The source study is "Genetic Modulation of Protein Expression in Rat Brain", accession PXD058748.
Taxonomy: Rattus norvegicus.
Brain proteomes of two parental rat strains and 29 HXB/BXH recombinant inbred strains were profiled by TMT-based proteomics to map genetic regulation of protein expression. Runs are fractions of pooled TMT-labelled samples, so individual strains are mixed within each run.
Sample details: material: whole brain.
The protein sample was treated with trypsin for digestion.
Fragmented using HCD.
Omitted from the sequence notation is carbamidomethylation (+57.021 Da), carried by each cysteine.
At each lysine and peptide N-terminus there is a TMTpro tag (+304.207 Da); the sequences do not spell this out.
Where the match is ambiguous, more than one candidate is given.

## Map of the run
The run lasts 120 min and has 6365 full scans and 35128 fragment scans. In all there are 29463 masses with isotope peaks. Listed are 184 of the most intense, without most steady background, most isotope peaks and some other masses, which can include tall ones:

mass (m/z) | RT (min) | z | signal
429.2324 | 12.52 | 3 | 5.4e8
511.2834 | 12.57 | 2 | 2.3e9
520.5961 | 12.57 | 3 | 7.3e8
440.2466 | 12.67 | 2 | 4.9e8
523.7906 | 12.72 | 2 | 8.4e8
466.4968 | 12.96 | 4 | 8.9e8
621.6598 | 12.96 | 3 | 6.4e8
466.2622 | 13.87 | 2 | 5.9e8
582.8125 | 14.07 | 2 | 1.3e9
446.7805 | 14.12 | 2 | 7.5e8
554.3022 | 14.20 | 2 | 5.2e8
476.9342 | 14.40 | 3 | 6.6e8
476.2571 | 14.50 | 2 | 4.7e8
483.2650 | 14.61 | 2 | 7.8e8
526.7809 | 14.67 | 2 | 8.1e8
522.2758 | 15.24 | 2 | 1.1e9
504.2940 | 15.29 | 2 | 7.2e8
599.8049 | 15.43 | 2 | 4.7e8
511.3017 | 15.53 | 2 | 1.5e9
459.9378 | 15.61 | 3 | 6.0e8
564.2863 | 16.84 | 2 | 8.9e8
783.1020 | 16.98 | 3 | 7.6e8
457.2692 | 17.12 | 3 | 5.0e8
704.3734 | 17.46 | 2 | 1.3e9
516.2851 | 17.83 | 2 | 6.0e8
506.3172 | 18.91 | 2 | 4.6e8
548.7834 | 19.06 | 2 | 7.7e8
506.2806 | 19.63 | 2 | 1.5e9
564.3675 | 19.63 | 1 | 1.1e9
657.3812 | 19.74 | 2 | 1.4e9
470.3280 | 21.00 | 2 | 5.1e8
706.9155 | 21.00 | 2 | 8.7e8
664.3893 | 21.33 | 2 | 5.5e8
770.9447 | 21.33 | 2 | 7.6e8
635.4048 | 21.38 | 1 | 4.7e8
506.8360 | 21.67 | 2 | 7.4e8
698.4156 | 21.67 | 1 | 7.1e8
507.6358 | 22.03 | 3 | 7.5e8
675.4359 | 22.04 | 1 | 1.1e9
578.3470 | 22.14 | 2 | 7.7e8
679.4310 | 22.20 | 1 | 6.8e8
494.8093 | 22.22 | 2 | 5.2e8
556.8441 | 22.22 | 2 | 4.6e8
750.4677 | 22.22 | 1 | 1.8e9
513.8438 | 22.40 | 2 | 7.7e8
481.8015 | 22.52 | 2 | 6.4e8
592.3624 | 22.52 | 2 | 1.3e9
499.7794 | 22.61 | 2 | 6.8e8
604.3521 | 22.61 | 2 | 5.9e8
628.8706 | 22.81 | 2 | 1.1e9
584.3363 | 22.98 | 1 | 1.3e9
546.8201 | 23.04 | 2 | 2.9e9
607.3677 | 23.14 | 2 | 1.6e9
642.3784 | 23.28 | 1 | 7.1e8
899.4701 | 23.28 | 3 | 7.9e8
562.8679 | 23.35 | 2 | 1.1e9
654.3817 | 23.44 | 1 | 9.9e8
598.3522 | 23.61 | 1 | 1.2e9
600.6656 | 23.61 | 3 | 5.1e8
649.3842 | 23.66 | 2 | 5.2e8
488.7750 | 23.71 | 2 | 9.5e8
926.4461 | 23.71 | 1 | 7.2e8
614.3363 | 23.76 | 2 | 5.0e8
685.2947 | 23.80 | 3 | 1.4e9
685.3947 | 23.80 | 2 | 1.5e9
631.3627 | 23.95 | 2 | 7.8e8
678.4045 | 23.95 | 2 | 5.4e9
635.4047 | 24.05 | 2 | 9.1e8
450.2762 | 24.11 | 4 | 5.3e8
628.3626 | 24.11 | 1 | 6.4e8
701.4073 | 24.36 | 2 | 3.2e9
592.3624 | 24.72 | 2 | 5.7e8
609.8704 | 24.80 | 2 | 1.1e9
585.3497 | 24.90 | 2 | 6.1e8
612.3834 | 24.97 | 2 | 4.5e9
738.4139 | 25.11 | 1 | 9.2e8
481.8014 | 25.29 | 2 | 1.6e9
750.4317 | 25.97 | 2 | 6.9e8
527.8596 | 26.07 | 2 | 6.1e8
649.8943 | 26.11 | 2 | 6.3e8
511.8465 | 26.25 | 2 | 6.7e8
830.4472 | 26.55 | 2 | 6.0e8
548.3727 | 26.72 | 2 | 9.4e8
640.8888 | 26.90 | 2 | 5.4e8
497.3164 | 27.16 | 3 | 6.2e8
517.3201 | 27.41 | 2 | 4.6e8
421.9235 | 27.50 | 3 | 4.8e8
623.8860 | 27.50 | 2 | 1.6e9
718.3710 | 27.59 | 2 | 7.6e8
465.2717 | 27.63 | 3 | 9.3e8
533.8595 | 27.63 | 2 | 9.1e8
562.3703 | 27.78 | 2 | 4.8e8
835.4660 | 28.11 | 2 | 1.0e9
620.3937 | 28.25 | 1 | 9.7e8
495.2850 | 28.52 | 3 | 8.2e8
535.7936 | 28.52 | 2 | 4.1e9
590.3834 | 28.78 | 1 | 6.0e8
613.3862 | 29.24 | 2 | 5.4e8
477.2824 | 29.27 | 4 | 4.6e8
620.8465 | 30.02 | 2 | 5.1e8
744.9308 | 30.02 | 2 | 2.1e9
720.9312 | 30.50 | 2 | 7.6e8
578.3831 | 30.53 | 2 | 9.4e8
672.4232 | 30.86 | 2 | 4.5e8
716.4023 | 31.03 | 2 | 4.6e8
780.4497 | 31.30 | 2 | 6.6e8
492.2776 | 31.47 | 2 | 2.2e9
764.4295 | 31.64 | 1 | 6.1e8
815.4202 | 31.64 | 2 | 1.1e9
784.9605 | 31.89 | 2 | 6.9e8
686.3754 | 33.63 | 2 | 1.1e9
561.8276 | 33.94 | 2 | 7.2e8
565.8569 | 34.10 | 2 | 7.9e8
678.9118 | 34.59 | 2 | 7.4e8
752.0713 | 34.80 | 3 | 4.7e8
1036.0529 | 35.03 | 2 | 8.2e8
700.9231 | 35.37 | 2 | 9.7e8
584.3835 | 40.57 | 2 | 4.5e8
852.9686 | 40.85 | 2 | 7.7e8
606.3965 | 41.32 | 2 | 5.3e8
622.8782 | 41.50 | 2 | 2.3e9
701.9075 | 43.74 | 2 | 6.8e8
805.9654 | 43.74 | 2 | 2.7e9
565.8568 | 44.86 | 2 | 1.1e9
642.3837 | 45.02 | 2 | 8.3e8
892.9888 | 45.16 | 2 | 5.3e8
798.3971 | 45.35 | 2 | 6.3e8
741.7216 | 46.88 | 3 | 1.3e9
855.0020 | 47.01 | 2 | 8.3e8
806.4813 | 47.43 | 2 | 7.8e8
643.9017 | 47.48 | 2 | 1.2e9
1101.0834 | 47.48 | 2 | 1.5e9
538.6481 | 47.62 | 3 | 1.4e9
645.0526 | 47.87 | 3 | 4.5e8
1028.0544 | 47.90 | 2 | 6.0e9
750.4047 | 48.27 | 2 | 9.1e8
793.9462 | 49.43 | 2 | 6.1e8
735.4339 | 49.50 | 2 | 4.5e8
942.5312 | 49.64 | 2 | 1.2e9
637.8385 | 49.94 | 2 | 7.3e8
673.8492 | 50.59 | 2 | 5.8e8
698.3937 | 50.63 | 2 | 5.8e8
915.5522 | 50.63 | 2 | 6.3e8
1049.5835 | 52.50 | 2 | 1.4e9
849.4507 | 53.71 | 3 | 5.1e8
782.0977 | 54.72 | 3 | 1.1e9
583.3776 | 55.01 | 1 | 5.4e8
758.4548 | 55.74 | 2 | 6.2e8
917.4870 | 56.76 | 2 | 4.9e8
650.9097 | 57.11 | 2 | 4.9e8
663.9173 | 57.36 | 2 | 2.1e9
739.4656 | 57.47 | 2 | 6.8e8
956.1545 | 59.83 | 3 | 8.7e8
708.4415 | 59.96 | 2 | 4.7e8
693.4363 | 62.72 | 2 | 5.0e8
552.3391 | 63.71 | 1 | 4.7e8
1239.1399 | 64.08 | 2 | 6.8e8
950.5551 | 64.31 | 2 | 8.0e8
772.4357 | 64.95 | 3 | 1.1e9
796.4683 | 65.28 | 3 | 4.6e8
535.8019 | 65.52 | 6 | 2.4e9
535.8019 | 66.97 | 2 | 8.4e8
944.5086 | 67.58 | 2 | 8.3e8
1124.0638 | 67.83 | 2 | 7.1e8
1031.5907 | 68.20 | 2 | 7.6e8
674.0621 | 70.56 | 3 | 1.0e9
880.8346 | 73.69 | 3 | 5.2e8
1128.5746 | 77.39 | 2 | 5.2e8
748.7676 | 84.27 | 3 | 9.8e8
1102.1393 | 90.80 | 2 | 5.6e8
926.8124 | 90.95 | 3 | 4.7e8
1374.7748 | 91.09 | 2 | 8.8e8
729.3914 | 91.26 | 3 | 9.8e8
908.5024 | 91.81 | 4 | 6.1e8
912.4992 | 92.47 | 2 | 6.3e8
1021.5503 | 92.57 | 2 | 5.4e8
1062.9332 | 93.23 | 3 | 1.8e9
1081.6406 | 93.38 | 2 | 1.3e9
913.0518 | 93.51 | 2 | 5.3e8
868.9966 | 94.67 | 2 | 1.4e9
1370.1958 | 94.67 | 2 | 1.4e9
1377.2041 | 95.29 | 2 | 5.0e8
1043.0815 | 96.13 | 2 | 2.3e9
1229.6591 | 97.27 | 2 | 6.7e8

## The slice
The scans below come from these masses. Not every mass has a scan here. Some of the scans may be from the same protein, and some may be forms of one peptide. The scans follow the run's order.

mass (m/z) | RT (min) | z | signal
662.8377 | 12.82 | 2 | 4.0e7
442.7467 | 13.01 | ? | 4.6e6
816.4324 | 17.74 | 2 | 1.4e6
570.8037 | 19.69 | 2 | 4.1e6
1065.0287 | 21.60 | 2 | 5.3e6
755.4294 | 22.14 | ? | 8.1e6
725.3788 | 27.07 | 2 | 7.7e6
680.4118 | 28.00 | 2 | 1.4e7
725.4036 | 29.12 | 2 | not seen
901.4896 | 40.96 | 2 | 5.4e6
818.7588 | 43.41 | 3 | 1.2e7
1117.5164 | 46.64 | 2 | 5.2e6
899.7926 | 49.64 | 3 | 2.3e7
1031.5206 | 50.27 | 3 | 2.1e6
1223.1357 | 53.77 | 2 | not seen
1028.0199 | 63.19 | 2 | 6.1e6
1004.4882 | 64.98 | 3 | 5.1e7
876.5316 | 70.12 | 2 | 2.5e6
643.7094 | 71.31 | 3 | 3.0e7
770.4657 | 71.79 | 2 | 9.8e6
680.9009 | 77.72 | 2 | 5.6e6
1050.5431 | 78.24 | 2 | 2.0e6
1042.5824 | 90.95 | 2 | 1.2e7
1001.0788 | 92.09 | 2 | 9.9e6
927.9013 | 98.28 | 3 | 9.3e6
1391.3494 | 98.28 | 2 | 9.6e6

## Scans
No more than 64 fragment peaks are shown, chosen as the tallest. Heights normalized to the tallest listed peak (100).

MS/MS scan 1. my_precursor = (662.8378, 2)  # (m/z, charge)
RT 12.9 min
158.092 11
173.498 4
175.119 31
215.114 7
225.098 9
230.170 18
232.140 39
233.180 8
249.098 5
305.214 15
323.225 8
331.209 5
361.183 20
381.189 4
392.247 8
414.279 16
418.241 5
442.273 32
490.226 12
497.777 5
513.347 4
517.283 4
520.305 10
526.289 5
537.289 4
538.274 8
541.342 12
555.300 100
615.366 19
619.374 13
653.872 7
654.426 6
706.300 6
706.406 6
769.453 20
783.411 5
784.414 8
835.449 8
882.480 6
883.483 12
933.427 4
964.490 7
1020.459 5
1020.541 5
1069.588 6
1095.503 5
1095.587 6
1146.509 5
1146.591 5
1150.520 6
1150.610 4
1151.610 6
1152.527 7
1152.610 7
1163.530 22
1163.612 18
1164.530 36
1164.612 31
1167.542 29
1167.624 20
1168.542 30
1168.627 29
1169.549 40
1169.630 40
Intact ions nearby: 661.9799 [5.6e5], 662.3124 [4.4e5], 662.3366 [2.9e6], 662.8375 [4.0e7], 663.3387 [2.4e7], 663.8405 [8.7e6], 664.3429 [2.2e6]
Interpretation: SQVSEEEGR [confident, 99%]
Fragment annotation: 175.12: y1 | 232.14: y2 | 361.18: y3 | 490.23: y4 | 706.30: y6 | 933.43: y8 | 392.25: b1 | 520.31: b2 | 619.37: b3 | 706.41: b4 | 835.45: b5 | 964.49: b6 | 158.09: y1-17 | 215.11: y2-17 | 305.21: cleaved tag

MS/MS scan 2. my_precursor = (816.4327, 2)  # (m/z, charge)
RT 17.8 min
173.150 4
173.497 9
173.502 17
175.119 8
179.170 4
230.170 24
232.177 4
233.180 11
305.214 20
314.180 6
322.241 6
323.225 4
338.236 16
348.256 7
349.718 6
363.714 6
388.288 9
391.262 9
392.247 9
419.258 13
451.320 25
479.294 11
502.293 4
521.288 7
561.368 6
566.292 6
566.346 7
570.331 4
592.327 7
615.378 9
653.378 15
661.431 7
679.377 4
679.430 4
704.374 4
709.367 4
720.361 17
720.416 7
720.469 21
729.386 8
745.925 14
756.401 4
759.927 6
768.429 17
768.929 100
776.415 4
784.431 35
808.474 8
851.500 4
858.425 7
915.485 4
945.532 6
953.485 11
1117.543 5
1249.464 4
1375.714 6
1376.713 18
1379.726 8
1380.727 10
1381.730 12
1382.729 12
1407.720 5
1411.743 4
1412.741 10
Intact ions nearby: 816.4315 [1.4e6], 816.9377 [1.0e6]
Interpretation: NM[Oxidation]IGQDSDK [probable, 90%]
Fragment annotation: 451.32: y1 | 566.35: y2 | 653.38: y3 | 953.49: y6 | 419.26: b1 | 566.29: b2 | 679.38: b3 | 502.29: b2-64 | 615.38: b3-64 | 915.49: b6-64 | 1117.54: b8-64 | 391.26: a1 | 784.43: parent-64^2 | 305.21: cleaved tag

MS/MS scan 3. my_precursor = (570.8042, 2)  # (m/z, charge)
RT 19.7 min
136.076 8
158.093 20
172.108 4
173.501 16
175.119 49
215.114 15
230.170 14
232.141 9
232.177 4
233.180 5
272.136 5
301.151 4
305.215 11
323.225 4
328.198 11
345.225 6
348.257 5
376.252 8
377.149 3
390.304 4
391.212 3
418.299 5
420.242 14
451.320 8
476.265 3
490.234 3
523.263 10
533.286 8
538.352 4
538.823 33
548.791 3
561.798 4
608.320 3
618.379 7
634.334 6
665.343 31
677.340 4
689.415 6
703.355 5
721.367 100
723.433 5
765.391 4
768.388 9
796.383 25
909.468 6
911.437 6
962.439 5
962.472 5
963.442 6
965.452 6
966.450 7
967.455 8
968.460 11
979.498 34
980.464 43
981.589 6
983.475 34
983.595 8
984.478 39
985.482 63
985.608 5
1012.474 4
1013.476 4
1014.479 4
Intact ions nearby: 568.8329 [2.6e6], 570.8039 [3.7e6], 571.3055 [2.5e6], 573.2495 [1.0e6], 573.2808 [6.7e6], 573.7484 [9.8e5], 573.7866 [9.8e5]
Interpretation: DSTGMLGR [confident, 99%]
Fragment annotation: 175.12: y1 | 232.14: y2 | 345.23: y3 | 476.27: y4 | 533.29: y5 | 634.33: y6 | 721.37: y7 | 420.24: b1 | 608.32: b3 | 665.34: b4 | 796.38: b5 | 909.47: b6 | 158.09: y1-17 | 215.11: y2-17 | 328.20: y3-17 | 703.36: y7-18 | 768.39: a5 | 561.80: parent-18^2 | 377.15: internal STGM | 305.22: cleaved tag

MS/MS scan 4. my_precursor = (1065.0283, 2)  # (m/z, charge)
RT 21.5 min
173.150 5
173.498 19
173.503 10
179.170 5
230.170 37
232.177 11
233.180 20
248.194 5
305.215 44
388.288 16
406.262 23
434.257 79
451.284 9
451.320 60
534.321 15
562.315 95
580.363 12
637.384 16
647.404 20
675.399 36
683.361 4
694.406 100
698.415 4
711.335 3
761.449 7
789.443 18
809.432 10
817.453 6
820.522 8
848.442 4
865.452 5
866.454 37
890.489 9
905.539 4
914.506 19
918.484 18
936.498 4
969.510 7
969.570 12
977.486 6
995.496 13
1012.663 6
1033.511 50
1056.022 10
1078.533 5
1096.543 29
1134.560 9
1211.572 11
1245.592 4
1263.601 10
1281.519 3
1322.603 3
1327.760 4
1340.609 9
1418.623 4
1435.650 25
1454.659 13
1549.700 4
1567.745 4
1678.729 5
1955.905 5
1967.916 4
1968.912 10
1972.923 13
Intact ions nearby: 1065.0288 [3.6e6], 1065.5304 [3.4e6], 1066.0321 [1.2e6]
Interpretation: EQINEDTEGDGGEK [confident, 99%]
Fragment annotation: 451.32: y1 | 580.36: y2 | 637.38: y3 | 694.41: y4 | 809.43: y5 | 866.45: y6 | 995.50: y7 | 1096.54: y8 | 1211.57: y9 | 1340.61: y10 | 1454.66: y11 | 1567.75: y12 | 434.26: b1 | 562.32: b2 | 675.40: b3 | 789.44: b4 | 918.48: b5 | 1033.51: b6 | 1134.56: b7 | 1263.60: b8 | 1435.65: b10 | 1549.70: b12 | 1678.73: b13 | 848.44: y6-18 | 977.49: y7-18 | 1078.53: y8-18 | 1322.60: y10-18 | 1245.59: b8-18 | 1418.62: b10-17 | 406.26: a1 | 534.32: a2 | 647.40: a3 | 761.45: a4 | 890.49: a5 | 1056.02: parent-18^2 | 305.22: cleaved tag

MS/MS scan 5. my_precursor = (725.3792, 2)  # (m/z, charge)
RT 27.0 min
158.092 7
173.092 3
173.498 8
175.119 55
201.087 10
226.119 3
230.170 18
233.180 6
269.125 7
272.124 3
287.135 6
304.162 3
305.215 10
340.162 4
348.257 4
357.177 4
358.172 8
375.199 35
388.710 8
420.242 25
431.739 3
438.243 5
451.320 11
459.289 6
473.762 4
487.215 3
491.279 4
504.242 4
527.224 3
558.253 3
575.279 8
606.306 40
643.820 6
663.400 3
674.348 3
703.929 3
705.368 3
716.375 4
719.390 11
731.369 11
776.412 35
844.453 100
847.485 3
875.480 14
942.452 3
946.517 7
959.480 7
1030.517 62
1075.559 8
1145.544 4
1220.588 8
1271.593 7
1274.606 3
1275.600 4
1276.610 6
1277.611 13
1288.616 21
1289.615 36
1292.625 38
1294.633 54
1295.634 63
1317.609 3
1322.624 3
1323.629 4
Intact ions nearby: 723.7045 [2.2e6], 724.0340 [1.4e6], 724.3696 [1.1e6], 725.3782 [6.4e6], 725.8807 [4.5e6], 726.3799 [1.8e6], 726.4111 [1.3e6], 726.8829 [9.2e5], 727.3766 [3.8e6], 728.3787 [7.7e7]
Interpretation: DADIGVAEAER [confident, 99%]
Fragment annotation: 175.12: y1 | 304.16: y2 | 375.20: y3 | 504.24: y4 | 575.28: y5 | 674.35: y6 | 731.37: y7 | 844.45: y8 | 959.48: y9 | 1030.52: y10 | 420.24: b1 | 491.28: b2 | 606.31: b3 | 719.39: b4 | 776.41: b5 | 875.48: b6 | 946.52: b7 | 1075.56: b8 | 158.09: y1-17 | 287.14: y2-17 | 358.17: y3-17 | 487.22: y4-17 | 558.25: y5-17 | 942.45: y9-17 | 847.49: a6 | 716.38: parent-18^2 | 173.09: internal AE-28 | 201.09: internal AE | 272.12: internal AEA | 357.18: internal ADIG | 305.22: cleaved tag

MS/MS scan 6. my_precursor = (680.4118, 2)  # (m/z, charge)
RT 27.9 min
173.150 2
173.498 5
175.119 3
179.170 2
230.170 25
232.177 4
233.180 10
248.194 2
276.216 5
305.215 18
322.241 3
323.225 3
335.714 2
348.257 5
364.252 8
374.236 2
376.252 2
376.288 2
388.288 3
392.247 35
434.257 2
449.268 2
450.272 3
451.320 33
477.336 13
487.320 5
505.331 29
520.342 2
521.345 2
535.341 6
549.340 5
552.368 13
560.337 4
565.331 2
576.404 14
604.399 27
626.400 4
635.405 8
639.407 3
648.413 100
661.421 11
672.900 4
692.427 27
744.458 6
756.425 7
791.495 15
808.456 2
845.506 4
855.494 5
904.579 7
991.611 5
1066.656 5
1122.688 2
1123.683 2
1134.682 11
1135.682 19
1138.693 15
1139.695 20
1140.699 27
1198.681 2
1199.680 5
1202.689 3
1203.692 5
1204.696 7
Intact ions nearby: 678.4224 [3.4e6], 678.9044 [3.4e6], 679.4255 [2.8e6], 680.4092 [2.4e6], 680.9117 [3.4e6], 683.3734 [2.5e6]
Interpretation: SIVGM[Oxidation]TK [confident, 99%]
Fragment annotation: 451.32: y1 | 552.37: y2 | 756.43: y4 | 855.49: y5 | 392.25: b1 | 505.33: b2 | 604.40: b3 | 661.42: b4 | 808.46: b5 | 535.34: y2-17 | 635.41: y3-64 | 692.43: y4-64 | 791.50: y5-64 | 904.58: y6-64 | 487.32: b2-18 | 744.46: b5-64 | 845.51: b6-64 | 364.25: a1 | 477.34: a2 | 576.40: a3 | 648.41: parent-64^2 | 305.22: cleaved tag

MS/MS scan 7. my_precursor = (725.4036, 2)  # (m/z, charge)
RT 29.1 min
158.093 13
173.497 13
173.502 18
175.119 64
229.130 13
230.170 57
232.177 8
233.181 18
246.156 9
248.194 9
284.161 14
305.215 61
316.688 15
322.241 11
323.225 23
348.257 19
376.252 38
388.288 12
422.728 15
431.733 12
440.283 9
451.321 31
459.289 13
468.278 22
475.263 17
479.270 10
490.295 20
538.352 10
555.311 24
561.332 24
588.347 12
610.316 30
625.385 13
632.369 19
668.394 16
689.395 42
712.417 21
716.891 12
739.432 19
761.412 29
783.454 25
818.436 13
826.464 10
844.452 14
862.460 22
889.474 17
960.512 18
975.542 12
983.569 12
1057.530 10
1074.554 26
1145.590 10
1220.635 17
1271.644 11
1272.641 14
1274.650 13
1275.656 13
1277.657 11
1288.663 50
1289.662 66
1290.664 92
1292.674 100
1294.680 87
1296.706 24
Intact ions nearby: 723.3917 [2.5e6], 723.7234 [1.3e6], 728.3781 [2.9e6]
Interpretation: ANAAETISAAAR [confident, 99%]
Fragment annotation: 175.12: y1 | 246.16: y2 | 475.26: y5 | 588.35: y6 | 689.40: y7 | 818.44: y8 | 889.47: y9 | 960.51: y10 | 1074.55: y11 | 376.25: b1 | 490.30: b2 | 561.33: b3 | 632.37: b4 | 761.41: b5 | 862.46: b6 | 975.54: b7 | 158.09: y1-17 | 229.13: y2-17 | 1057.53: y11-17 | 844.45: b6-18 | 348.26: a1 | 716.89: parent-17^2 | 305.22: cleaved tag

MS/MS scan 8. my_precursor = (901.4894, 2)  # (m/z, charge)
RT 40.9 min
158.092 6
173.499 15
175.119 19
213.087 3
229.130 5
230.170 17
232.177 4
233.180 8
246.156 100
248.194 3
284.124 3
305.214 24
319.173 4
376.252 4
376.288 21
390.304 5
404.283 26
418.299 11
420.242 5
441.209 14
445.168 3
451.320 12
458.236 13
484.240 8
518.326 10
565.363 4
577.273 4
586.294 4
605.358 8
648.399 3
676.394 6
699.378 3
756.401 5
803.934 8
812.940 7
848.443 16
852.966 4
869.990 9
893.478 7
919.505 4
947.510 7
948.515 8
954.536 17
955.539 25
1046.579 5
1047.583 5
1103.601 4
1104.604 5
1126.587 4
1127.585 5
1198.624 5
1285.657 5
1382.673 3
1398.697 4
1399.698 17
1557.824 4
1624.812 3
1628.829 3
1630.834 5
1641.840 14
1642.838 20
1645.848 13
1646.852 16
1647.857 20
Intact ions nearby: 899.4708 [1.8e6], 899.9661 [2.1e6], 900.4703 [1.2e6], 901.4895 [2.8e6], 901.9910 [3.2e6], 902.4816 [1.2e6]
Interpretation: VNSAGDVVGLQPDAR [confident, 99%]
Fragment annotation: 175.12: y1 | 246.16: y2 | 458.24: y4 | 586.29: y5 | 699.38: y6 | 756.40: y7 | 954.54: y9 | 1126.59: y11 | 1398.70: y14 | 404.28: b1 | 518.33: b2 | 605.36: b3 | 676.39: b4 | 848.44: b6 | 947.51: b7 | 1046.58: b8 | 1103.60: b9 | 158.09: y1-17 | 229.13: y2-17 | 441.21: y4-17 | 376.29: a1 | 648.40: a4 | 213.09: internal PD | 284.12: internal PDA | 305.21: cleaved tag | 948.52: b7 iso1 | 1047.58: b8 iso1 | 1104.60: b9 iso1 | 1127.59: y11 iso1

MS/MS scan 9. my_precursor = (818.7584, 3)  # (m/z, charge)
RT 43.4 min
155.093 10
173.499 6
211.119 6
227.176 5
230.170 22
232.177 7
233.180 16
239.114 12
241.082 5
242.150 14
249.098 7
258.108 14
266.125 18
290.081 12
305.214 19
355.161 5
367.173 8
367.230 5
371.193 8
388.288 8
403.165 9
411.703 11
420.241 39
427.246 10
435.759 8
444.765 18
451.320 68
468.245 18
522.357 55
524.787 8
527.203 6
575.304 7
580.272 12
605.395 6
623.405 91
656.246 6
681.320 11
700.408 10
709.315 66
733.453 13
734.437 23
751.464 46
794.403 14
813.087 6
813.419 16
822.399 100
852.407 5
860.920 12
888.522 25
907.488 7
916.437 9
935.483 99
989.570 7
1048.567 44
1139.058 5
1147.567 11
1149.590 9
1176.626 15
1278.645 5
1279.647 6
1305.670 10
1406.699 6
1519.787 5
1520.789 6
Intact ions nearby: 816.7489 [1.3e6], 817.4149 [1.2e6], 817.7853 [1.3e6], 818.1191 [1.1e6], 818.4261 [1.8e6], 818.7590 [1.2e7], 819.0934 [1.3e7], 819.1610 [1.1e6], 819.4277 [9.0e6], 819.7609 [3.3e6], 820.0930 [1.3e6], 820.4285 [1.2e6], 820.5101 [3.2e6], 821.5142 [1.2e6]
Interpretation: DCELLLQECTHQTAK [confident, 99%]
Fragment annotation: 451.32: y1 | 522.36: y2 | 623.41: y3 | 751.46: y4 | 888.52: y5 | 444.77: y5^2 | 989.57: y6 | 575.30: y7^2 | 1278.65: y8 | 1406.70: y9 | 1519.79: y10 | 420.24: b1 | 580.27: b2 | 709.32: b3 | 822.40: b4 | 935.48: b5 | 1048.57: b6 | 1176.63: b7 | 1305.67: b8 | 852.41: b11^2 | 916.44: b12^2 | 605.40: y3-18 | 733.45: y4-18 | 734.44: y4-17 | 367.23: y4-18^2 | 435.76: y5-18^2 | 681.32: a3 | 794.40: a4 | 907.49: a5 | 813.09: parent-17^3 | 211.12: internal TH-28 | 227.18: internal LL | 239.11: internal TH | 242.15: internal LQ | 258.11: internal QE | 266.13: internal HQ | 290.08: internal CE | 367.17: internal THQ | 371.19: internal LQE | 403.17: internal CEL | 527.20: internal CTHQ | 305.21: cleaved tag | 813.42: parent-17^3 iso1 | 1279.65: y8 iso1 | 1520.79: y10 iso1

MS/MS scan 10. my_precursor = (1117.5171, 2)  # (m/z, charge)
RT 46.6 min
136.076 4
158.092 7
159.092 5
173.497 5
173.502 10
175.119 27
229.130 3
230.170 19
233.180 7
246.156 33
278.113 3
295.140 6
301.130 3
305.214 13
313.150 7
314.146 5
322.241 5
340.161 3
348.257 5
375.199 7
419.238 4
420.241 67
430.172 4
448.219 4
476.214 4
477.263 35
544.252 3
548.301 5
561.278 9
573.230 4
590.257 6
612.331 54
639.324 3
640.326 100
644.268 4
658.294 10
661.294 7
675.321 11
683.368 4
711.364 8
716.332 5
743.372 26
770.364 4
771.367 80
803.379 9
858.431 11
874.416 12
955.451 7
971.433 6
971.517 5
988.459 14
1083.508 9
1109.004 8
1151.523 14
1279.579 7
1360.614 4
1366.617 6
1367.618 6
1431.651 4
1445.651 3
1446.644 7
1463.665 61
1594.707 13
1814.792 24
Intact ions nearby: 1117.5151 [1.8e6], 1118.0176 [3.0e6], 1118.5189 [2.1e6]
Interpretation: DGYMPSQYNAQNWEAR [confident, 99%]
Fragment annotation: 175.12: y1 | 246.16: y2 | 375.20: y3 | 561.28: y4 | 675.32: y5 | 803.38: y6 | 874.42: y7 | 988.46: y8 | 1151.52: y9 | 1279.58: y10 | 1366.62: y11 | 1463.67: y12 | 1594.71: y13 | 1814.79: y15 | 420.24: b1 | 477.26: b2 | 640.33: b3 | 771.37: b4 | 955.45: b6 | 1083.51: b7 | 1360.61: b9 | 1431.65: b10 | 158.09: y1-17 | 229.13: y2-17 | 544.25: y4-17 | 658.29: y5-17 | 971.43: y8-17 | 1445.65: y12-18 | 1446.64: y12-17 | 612.33: a3 | 743.37: a4 | 1109.00: parent-17^2 | 278.11: internal YN | 295.14: internal PSQ-18 | 301.13: internal NW | 313.15: internal PSQ | 314.15: internal NAQ | 430.17: internal NWE | 476.21: internal PSQY | 590.26: internal PSQYN | 661.29: internal PSQYNA | 136.08: immonium Y | 159.09: immonium W | 305.21: cleaved tag | 1367.62: y11 iso1

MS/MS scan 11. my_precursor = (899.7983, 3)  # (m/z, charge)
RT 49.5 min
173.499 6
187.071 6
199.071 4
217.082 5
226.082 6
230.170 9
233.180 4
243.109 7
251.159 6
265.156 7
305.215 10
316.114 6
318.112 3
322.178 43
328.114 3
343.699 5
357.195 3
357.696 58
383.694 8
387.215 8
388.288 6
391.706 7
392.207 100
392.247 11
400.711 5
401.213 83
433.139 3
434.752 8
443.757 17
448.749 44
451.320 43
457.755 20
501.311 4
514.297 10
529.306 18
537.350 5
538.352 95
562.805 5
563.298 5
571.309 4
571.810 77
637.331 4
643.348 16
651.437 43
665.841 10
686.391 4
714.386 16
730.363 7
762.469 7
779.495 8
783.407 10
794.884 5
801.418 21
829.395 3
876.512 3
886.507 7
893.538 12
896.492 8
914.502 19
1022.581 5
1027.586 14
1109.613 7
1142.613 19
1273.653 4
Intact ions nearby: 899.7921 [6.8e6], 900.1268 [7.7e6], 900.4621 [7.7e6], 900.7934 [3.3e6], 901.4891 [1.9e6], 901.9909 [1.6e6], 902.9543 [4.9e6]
Interpretation: SHNASIIDMGEESENQLSK [probable, 90%]
Fragment annotation: 451.32: y1 | 538.35: y2 | 651.44: y3 | 779.50: y4 | 893.54: y5 | 1022.58: y6 | 1109.61: y7 | 392.25: b1 | 529.31: b2 | 265.16: b2^2 | 643.35: b3 | 322.18: b3^2 | 714.39: b4 | 357.70: b4^2 | 801.42: b5 | 401.21: b5^2 | 914.50: b6 | 457.76: b6^2 | 1027.59: b7 | 514.30: b7^2 | 1142.61: b8 | 571.81: b8^2 | 1273.65: b9 | 637.33: b9^2 | 665.84: b10^2 | 730.36: b11^2 | 794.88: b12^2 | 762.47: y4-17 | 876.51: y5-17 | 783.41: b5-18 | 392.21: b5-18^2 | 896.49: b6-18 | 448.75: b6-18^2 | 562.81: b8-18^2 | 563.30: b8-17^2 | 829.40: b13-18^2 | 501.31: a2 | 686.39: a4 | 886.51: a6 | 187.07: internal GE | 199.07: internal ES-18 | 217.08: internal ES | 243.11: internal NQ | 316.11: internal GEE | 318.11: internal MGE | 433.14: internal DMGE | 305.22: cleaved tag

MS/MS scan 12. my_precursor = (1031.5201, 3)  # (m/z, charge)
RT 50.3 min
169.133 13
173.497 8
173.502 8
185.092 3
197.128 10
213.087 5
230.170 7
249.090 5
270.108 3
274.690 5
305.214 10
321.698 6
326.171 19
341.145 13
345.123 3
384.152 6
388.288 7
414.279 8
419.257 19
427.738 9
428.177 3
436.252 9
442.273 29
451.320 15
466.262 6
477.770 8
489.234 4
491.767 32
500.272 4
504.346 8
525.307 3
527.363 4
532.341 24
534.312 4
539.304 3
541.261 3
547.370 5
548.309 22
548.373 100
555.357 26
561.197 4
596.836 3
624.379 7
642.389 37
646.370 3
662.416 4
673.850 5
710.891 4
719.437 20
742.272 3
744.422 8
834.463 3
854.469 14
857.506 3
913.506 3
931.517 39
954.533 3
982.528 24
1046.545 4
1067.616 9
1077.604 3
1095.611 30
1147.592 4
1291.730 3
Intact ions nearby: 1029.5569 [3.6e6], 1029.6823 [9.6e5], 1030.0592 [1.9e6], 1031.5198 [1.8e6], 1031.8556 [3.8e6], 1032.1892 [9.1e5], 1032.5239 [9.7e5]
Interpretation: HISPDQLPVEYGGTM[Oxidation]TDPDGNPK [confident, 99%]
Fragment annotation: 451.32: y1 | 548.37: y2 | 274.69: y2^2 | 662.42: y3 | 719.44: y4 | 834.46: y5 | 931.52: y6 | 466.26: y6^2 | 1046.55: y7 | 1147.59: y8 | 442.27: b1 | 555.36: b2 | 642.39: b3 | 321.70: b3^2 | 854.47: b5 | 427.74: b5^2 | 982.53: b6 | 491.77: b6^2 | 1095.61: b7 | 548.31: b7^2 | 596.84: b8^2 | 1291.73: b9 | 646.37: b9^2 | 710.89: b10^2 | 913.51: y6-18 | 624.38: b3-18 | 1077.60: b7-18 | 539.30: b7-18^2 | 414.28: a1 | 527.36: a2 | 954.53: a6 | 1067.62: a7 | 169.13: internal PV-28 | 185.09: internal SP | 197.13: internal PV | 213.09: internal PD | 249.09: internal TM[Oxidation] | 270.11: internal PDG | 326.17: internal PVE | 341.15: internal PDQ | 384.15: internal PDGN | 428.18: internal SPDQ | 489.23: internal PVEY | 305.21: cleaved tag

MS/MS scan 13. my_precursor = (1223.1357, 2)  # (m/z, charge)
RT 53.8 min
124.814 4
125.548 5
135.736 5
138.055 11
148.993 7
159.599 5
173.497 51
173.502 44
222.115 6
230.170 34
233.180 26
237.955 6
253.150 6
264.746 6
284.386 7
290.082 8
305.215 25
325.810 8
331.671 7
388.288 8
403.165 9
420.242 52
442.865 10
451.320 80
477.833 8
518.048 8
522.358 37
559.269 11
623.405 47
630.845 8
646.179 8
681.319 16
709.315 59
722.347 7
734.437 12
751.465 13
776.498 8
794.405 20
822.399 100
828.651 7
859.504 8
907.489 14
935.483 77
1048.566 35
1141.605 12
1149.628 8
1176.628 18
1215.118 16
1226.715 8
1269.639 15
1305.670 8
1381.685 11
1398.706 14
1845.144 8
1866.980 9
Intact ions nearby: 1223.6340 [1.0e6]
Interpretation: DCELLLQECTQQTAK [confident, 99%]
Fragment annotation: 451.32: y1 | 522.36: y2 | 623.41: y3 | 751.47: y4 | 1269.64: y8 | 420.24: b1 | 709.32: b3 | 822.40: b4 | 935.48: b5 | 1048.57: b6 | 1176.63: b7 | 1305.67: b8 | 734.44: y4-17 | 681.32: a3 | 794.41: a4 | 907.49: a5 | 290.08: internal CE | 403.17: internal CEL | 305.22: cleaved tag

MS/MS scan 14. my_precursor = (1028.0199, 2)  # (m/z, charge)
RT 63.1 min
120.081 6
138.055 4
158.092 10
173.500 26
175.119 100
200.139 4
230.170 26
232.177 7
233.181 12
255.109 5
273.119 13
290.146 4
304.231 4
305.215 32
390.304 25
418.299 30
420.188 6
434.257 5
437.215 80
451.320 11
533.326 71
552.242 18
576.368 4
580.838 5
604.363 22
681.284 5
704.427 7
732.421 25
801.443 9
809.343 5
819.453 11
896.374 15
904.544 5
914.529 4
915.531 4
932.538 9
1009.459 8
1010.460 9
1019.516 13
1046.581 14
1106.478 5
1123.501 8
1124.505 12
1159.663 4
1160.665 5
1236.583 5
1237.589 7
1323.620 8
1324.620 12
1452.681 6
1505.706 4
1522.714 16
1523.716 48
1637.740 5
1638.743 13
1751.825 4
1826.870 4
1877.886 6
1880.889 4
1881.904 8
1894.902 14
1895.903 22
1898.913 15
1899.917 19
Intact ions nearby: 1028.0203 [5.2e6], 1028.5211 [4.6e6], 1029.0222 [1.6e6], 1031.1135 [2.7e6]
Interpretation: LDAQSLNLSQEDFDR [confident, 99%]
Fragment annotation: 175.12: y1 | 290.15: y2 | 437.22: y3 | 552.24: y4 | 681.28: y5 | 809.34: y6 | 896.37: y7 | 1009.46: y8 | 1123.50: y9 | 1236.58: y10 | 1323.62: y11 | 1522.71: y13 | 1637.74: y14 | 418.30: b1 | 533.33: b2 | 604.36: b3 | 732.42: b4 | 819.45: b5 | 932.54: b6 | 1046.58: b7 | 1159.66: b8 | 158.09: y1-17 | 273.12: y2-17 | 420.19: y3-17 | 1106.48: y9-17 | 801.44: b5-18 | 914.53: b6-18 | 390.30: a1 | 576.37: a3 | 704.43: a4 | 904.54: a6 | 120.08: immonium F | 305.22: cleaved tag | 915.53: b6-18 iso1 | 1010.46: y8 iso1 | 1160.67: b8 iso1 | 1237.59: y10 iso1 | 1324.62: y11 iso1

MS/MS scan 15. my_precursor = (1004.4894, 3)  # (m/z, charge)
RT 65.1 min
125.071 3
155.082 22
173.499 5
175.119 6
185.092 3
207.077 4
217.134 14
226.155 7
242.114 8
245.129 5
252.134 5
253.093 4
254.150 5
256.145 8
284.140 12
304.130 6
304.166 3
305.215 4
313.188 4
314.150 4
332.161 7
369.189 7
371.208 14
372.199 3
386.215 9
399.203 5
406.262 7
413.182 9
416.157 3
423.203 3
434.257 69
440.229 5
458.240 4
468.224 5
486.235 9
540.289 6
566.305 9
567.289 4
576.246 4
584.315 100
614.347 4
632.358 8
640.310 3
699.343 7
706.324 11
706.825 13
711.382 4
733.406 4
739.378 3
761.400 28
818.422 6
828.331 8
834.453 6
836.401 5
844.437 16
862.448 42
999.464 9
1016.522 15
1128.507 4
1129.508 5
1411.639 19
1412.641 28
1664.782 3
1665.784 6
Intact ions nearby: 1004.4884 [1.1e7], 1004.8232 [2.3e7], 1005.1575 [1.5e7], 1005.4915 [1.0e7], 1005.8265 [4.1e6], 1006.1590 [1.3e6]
Interpretation: EPTETPGPFSPGVPWEYHDPTPNR [confident, 99%]
Fragment annotation: 175.12: y1 | 386.22: y3 | 584.32: y5 | 699.34: y6 | 836.40: y7 | 999.46: y8 | 1128.51: y9 | 1411.64: y11 | 706.32: y11^2 | 1664.78: y14 | 434.26: b1 | 632.36: b3 | 761.40: b4 | 862.45: b5 | 1016.52: b7 | 369.19: y3-17 | 566.31: y5-18 | 567.29: y5-17 | 614.35: b3-18 | 844.44: b5-18 | 406.26: a1 | 733.41: a4 | 834.45: a5 | 155.08: internal PG | 185.09: internal SP | 217.13: internal PF-28 | 242.11: internal SPG | 245.13: internal PF | 252.13: internal PGP | 253.09: internal HD | 254.15: internal PGV | 256.15: internal PW-28 | 284.14: internal PW | 314.15: internal PFS-18 | 332.16: internal PFS | 399.20: internal PGPF | 413.18: internal PWE | 416.16: internal YHD | 440.23: internal GVPW | 486.24: internal PGPFS | 576.25: internal PWEY | 828.33: internal PWEYHD | 305.22: cleaved tag | 706.83: y11^2 iso1 | 1129.51: y9 iso1 | 1412.64: y11 iso1 | 1665.78: y14 iso1

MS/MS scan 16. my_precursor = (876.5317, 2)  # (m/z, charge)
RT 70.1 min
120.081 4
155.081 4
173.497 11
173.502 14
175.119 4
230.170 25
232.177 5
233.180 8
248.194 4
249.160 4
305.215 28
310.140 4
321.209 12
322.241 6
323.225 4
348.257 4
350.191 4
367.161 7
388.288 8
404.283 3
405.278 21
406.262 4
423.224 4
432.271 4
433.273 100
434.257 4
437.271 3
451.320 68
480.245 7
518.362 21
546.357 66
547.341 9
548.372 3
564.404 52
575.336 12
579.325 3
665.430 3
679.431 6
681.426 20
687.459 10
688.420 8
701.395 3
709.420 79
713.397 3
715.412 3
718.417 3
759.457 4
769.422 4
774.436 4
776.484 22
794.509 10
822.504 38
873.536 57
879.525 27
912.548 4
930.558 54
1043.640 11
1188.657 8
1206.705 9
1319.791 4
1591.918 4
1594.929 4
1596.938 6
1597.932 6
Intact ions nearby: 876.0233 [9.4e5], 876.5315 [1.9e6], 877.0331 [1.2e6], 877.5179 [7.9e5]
Interpretation: QIYIGPPDIK [confident, 99%]
Fragment annotation: 451.32: y1 | 564.40: y2 | 679.43: y3 | 776.48: y4 | 873.54: y5 | 437.27: y5^2 | 930.56: y6 | 1043.64: y7 | 1206.71: y8 | 1319.79: y9 | 433.27: b1 | 546.36: b2 | 709.42: b3 | 822.50: b4 | 879.53: b5 | 1188.66: b8 | 759.46: y4-17 | 912.55: y6-18 | 405.28: a1 | 518.36: a2 | 681.43: a3 | 794.51: a4 | 155.08: internal GP | 310.14: internal PPD | 367.16: internal GPPD | 423.22: internal PPDI | 305.22: cleaved tag

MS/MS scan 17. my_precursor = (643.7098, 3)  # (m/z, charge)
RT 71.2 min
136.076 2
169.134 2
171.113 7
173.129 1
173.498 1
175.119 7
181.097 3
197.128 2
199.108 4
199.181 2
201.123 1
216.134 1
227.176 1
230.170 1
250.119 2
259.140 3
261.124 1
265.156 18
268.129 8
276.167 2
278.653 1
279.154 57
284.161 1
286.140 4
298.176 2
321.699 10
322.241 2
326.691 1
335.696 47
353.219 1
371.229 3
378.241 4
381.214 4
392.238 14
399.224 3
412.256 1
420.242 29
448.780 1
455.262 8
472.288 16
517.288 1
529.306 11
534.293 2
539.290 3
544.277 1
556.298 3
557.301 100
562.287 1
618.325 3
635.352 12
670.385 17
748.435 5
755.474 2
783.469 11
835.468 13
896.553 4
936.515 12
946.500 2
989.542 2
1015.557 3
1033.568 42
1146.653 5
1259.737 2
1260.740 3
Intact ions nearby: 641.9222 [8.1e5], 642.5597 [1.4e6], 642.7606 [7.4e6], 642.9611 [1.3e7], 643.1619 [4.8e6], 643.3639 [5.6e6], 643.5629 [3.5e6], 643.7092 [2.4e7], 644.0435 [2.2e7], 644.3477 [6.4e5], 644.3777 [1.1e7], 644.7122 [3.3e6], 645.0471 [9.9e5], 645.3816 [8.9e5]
Interpretation: DHILLPTSIYPVTR [confident, 99%]
Fragment annotation: 175.12: y1 | 276.17: y2 | 472.29: y4 | 635.35: y5 | 748.44: y6 | 835.47: y7 | 936.52: y8 | 1033.57: y9 | 517.29: y9^2 | 1146.65: y10 | 1259.74: y11 | 420.24: b1 | 557.30: b2 | 279.15: b2^2 | 670.39: b3 | 335.70: b3^2 | 783.47: b4 | 392.24: b4^2 | 896.55: b5 | 448.78: b5^2 | 259.14: y2-17 | 455.26: y4-17 | 618.33: y5-17 | 1015.56: y9-18 | 539.29: b2-18 | 326.69: b3-18^2 | 529.31: a2 | 755.47: a4 | 169.13: internal PV-28 | 171.11: internal PT-28 | 173.13: internal SI-28 | 181.10: internal PT-18 | 197.13: internal PV | 199.11: internal PT | 199.18: internal IL-28 | 201.12: internal SI | 227.18: internal IL | 261.12: internal YP | 268.13: internal PTS-18 | 286.14: internal PTS | 298.18: internal PVT | 399.22: internal LPTS | 562.29: internal PTSIY | 136.08: immonium Y | 1260.74: y11 iso1

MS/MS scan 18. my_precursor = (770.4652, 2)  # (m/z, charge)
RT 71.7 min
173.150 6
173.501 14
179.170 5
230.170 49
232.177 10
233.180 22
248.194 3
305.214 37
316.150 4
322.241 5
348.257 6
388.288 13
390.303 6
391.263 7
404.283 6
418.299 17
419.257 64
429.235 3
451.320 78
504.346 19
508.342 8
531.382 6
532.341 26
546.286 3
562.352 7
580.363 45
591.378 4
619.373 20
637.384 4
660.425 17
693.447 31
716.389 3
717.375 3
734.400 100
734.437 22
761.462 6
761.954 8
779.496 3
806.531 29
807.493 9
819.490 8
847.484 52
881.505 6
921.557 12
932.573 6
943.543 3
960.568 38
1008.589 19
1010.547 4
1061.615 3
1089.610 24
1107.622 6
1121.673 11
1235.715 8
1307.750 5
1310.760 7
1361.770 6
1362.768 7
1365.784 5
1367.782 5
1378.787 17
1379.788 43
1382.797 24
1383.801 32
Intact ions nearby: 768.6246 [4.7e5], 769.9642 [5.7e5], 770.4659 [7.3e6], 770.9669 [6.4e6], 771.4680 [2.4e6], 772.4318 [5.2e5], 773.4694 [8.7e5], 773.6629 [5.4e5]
Interpretation: NLSDLLEK [confident, 99%]
Fragment annotation: 451.32: y1 | 580.36: y2 | 693.45: y3 | 806.53: y4 | 921.56: y5 | 1008.59: y6 | 1121.67: y7 | 419.26: b1 | 532.34: b2 | 619.37: b3 | 734.40: b4 | 847.48: b5 | 960.57: b6 | 1089.61: b7 | 562.35: y2-18 | 716.39: b4-18 | 717.38: b4-17 | 943.54: b6-17 | 391.26: a1 | 504.35: a2 | 591.38: a3 | 819.49: a5 | 932.57: a6 | 1061.62: a7 | 761.46: parent-18^2 | 761.95: parent-17^2 | 316.15: internal LSD | 429.24: internal LSDL | 305.21: cleaved tag

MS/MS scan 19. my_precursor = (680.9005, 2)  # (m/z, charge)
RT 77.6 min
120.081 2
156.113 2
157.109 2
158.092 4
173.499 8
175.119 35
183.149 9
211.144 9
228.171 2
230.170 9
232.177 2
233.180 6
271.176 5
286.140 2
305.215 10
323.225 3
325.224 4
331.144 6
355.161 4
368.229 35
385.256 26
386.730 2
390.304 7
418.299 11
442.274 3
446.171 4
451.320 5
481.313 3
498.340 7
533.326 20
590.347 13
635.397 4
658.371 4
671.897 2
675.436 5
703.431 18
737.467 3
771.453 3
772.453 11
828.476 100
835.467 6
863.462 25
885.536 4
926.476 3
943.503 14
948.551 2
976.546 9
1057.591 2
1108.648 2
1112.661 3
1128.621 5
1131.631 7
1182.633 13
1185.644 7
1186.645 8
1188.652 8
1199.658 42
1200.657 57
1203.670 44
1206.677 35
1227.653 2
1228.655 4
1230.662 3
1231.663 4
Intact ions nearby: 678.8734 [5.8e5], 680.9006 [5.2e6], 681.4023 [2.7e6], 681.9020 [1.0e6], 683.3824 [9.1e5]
Interpretation: LDGLCIPLR [confident, 99%]
Fragment annotation: 175.12: y1 | 385.26: y3 | 498.34: y4 | 658.37: y5 | 771.45: y6 | 828.48: y7 | 943.50: y8 | 418.30: b1 | 533.33: b2 | 590.35: b3 | 703.43: b4 | 863.46: b5 | 976.55: b6 | 157.11: y1-18 | 158.09: y1-17 | 271.18: y2-17 | 368.23: y3-17 | 481.31: y4-17 | 926.48: y8-17 | 390.30: a1 | 675.44: a4 | 835.47: a5 | 948.55: a6 | 671.90: parent-18^2 | 183.15: internal IP-28 | 211.14: internal IP | 286.14: internal DGL | 331.14: internal GLC | 446.17: internal DGLC | 305.22: cleaved tag

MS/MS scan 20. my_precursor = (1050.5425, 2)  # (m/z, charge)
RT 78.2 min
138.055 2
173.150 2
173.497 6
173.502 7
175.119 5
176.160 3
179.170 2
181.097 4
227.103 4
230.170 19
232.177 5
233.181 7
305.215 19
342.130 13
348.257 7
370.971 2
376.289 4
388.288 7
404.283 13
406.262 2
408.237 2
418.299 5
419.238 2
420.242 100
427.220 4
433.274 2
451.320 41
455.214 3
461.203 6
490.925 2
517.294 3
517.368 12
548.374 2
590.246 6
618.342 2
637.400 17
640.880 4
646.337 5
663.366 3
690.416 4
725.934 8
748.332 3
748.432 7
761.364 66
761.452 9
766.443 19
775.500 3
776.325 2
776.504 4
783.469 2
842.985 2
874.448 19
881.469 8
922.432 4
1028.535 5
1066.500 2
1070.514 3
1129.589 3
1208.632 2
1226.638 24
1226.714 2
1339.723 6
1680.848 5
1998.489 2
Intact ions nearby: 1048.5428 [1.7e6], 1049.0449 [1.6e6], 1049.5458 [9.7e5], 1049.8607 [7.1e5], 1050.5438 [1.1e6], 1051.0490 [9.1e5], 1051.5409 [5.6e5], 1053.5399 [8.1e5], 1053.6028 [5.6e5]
Interpretation: DPEDIPTFDEWK [confident, 99%]
Fragment annotation: 451.32: y1 | 637.40: y2 | 766.44: y3 | 881.47: y4 | 1028.54: y5 | 1129.59: y6 | 1226.64: y7 | 1339.72: y8 | 1680.85: y11 | 420.24: b1 | 517.29: b2 | 646.34: b3 | 761.36: b4 | 874.45: b5 | 748.43: y3-18 | 1208.63: y7-18 | 618.34: a3 | 227.10: internal PE | 342.13: internal PED | 427.22: internal DIPT | 455.21: internal PEDI | 461.20: internal PTFD | 590.25: internal PTFDE | 776.33: internal PTFDEW | 305.22: cleaved tag

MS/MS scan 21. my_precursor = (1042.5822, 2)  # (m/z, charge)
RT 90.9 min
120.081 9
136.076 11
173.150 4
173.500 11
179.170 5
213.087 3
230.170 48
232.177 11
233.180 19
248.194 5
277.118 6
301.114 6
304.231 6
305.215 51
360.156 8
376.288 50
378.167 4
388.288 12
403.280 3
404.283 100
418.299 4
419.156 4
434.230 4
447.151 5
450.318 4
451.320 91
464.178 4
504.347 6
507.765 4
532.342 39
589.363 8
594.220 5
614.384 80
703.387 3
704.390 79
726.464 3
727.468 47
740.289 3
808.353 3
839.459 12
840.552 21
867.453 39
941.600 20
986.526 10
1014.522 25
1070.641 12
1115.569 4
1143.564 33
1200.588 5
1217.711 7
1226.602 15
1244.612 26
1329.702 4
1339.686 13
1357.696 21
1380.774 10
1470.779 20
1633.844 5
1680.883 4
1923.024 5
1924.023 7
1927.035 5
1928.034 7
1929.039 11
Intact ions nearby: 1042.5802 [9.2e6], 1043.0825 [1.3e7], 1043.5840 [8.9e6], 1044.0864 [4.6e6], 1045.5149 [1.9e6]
Interpretation: VQGDYFETLLYK [confident, 99%]
Fragment annotation: 451.32: y1 | 614.38: y2 | 727.47: y3 | 840.55: y4 | 941.60: y5 | 1070.64: y6 | 1217.71: y7 | 1380.77: y8 | 1680.88: y11 | 404.28: b1 | 532.34: b2 | 589.36: b3 | 704.39: b4 | 867.45: b5 | 1014.52: b6 | 1143.56: b7 | 1244.61: b8 | 1357.70: b9 | 1470.78: b10 | 1633.84: b11 | 1226.60: b8-18 | 1339.69: b9-18 | 376.29: a1 | 504.35: a2 | 839.46: a5 | 986.53: a6 | 1115.57: a7 | 1329.70: a9 | 277.12: internal FE | 301.11: internal QGD | 360.16: internal FET-18 | 378.17: internal FET | 464.18: internal QGDY | 120.08: immonium F | 136.08: immonium Y | 305.22: cleaved tag

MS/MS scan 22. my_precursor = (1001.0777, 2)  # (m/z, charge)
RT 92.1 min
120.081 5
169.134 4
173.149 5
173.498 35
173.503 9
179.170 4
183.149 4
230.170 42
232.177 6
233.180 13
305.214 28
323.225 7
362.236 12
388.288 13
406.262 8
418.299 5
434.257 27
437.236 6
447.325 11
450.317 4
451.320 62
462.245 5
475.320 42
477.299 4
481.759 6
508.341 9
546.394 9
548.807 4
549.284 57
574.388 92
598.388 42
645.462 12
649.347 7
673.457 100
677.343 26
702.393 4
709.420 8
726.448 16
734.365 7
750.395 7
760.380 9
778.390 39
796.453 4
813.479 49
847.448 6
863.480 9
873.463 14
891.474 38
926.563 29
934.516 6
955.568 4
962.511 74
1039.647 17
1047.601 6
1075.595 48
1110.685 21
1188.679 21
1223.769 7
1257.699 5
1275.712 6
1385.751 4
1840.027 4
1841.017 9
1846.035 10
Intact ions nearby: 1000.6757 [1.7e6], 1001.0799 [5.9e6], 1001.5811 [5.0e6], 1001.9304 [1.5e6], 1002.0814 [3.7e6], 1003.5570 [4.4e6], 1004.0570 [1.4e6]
Interpretation: EDQTLALLSQFK [confident, 99%]
Fragment annotation: 451.32: y1 | 598.39: y2 | 726.45: y3 | 813.48: y4 | 926.56: y5 | 1039.65: y6 | 1110.69: y7 | 1223.77: y8 | 434.26: b1 | 549.28: b2 | 677.34: b3 | 778.39: b4 | 891.47: b5 | 962.51: b6 | 1075.60: b7 | 1188.68: b8 | 1275.71: b9 | 709.42: y3-17 | 796.45: y4-17 | 760.38: b4-18 | 873.46: b5-18 | 1257.70: b9-18 | 1385.75: b10-18 | 406.26: a1 | 649.35: a3 | 750.40: a4 | 863.48: a5 | 934.52: a6 | 1047.60: a7 | 120.08: immonium F | 305.21: cleaved tag

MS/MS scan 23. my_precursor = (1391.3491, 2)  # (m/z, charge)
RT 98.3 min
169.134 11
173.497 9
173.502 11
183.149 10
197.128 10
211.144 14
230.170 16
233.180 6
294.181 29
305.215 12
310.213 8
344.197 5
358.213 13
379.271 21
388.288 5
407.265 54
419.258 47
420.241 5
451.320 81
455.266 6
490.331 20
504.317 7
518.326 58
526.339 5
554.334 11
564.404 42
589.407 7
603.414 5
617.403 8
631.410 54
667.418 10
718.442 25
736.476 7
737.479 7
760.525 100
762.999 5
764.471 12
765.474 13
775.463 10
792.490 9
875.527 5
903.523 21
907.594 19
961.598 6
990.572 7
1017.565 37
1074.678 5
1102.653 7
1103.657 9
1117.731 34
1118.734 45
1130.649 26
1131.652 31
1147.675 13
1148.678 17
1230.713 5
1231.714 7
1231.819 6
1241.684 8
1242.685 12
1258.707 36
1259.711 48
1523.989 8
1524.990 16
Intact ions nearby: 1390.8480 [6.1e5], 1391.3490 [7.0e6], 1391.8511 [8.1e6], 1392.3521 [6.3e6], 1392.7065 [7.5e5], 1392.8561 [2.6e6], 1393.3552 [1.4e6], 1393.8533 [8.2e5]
Interpretation: NVLSGQNLQPPVIPLFPVIK [confident, 99%]
Fragment annotation: 451.32: y1 | 564.40: y2 | 760.53: y4 | 907.59: y5 | 1117.73: y7 | 1523.99: y11 | 419.26: b1 | 518.33: b2 | 631.41: b3 | 718.44: b4 | 775.46: b5 | 903.52: b6 | 1017.57: b7 | 1130.65: b8 | 1258.71: b9 | 1241.68: b9-17 | 490.33: a2 | 603.41: a3 | 875.53: a6 | 1102.65: a8 | 1230.71: a9 | 169.13: internal PV-28 | 183.15: internal IP-28 | 197.13: internal PV | 211.14: internal IP | 294.18: internal PPV | 310.21: internal PVI | 344.20: internal FPV | 358.21: internal PLF | 407.27: internal PPVI | 455.27: internal PLFP | 504.32: internal PPVIP | 554.33: internal PLFPV | 617.40: internal PPVIPL | 667.42: internal PVIPLF | 305.22: cleaved tag | 1103.66: a8 iso1 | 1118.73: y7 iso1 | 1131.65: b8 iso1 | 1242.69: b9-17 iso1 | 1259.71: b9 iso1

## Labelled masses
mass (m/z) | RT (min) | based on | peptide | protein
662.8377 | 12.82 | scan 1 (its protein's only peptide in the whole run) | SQVSEEEGR | Epb41 (rests on one peptide)
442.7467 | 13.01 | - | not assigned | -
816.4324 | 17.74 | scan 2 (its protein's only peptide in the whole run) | NM[Oxidation]IGQDSDK | Vwa8 (rests on one peptide)
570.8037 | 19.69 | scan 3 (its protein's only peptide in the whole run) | DSTGMLGR | Rusf1 (rests on one peptide)
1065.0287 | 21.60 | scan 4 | EQINEDTEGDGGEK | Hmgn5
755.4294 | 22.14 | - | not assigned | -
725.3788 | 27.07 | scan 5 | DADIGVAEAER | Flot2
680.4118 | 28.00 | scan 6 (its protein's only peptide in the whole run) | SIVGM[Oxidation]TK | Snx2 (rests on one peptide)
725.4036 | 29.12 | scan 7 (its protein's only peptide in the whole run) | ANAAETISAAAR | Gabra4 (rests on one peptide)
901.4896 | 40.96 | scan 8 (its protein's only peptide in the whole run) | VNSAGDVVGLQPDAR | Rapgef3 (rests on one peptide)
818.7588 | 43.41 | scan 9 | DCELLLQECTHQTAK | a variant or close relative of Sec14l2
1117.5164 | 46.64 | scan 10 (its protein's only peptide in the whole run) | DGYMPSQYNAQNWEAR | Gss (rests on one peptide)
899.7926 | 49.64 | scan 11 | SHNASIIDMGEESENQLSK | Cadps
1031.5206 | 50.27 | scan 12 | HISPDQLPVEYGGTM[Oxidation]TDPDGNPK | Sec14l2
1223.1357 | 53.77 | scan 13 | DCELLLQECTQQTAK | Sec14l2
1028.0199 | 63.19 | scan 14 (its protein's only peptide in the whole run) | LDAQSLNLSQEDFDR | Rabgef1 (rests on one peptide)
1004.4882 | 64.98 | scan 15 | EPTETPGPFSPGVPWEYHDPTPNR | Lrrc7
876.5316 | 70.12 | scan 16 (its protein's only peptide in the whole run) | QIYIGPPDIK | Afg3l1 (rests on one peptide)
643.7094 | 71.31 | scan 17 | DHILLPTSIYPVTR | Dgkg
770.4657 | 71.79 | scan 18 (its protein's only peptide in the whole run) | NLSDLLEK | Poglut3 (rests on one peptide)
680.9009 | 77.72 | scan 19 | LDGLCIPLR | Lrp1
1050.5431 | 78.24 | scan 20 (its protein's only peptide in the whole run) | DPEDIPTFDEWK | Suco (rests on one peptide)
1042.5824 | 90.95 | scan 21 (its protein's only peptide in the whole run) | VQGDYFETLLYK | Fam91a1 (rests on one peptide)
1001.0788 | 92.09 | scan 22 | EDQTLALLSQFK | Cwc27
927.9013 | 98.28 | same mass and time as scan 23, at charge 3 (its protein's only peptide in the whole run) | NVLSGQNLQPPVIPLFPVIK | Rapgef2 (rests on one peptide)
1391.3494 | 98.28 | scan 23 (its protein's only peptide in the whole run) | NVLSGQNLQPPVIPLFPVIK | Rapgef2 (rests on one peptide)

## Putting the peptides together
- Scans 9, 12 and 13: 3 peptides of SEC14-like protein 2 (Sec14l2, Q99MS0) or of its close relatives.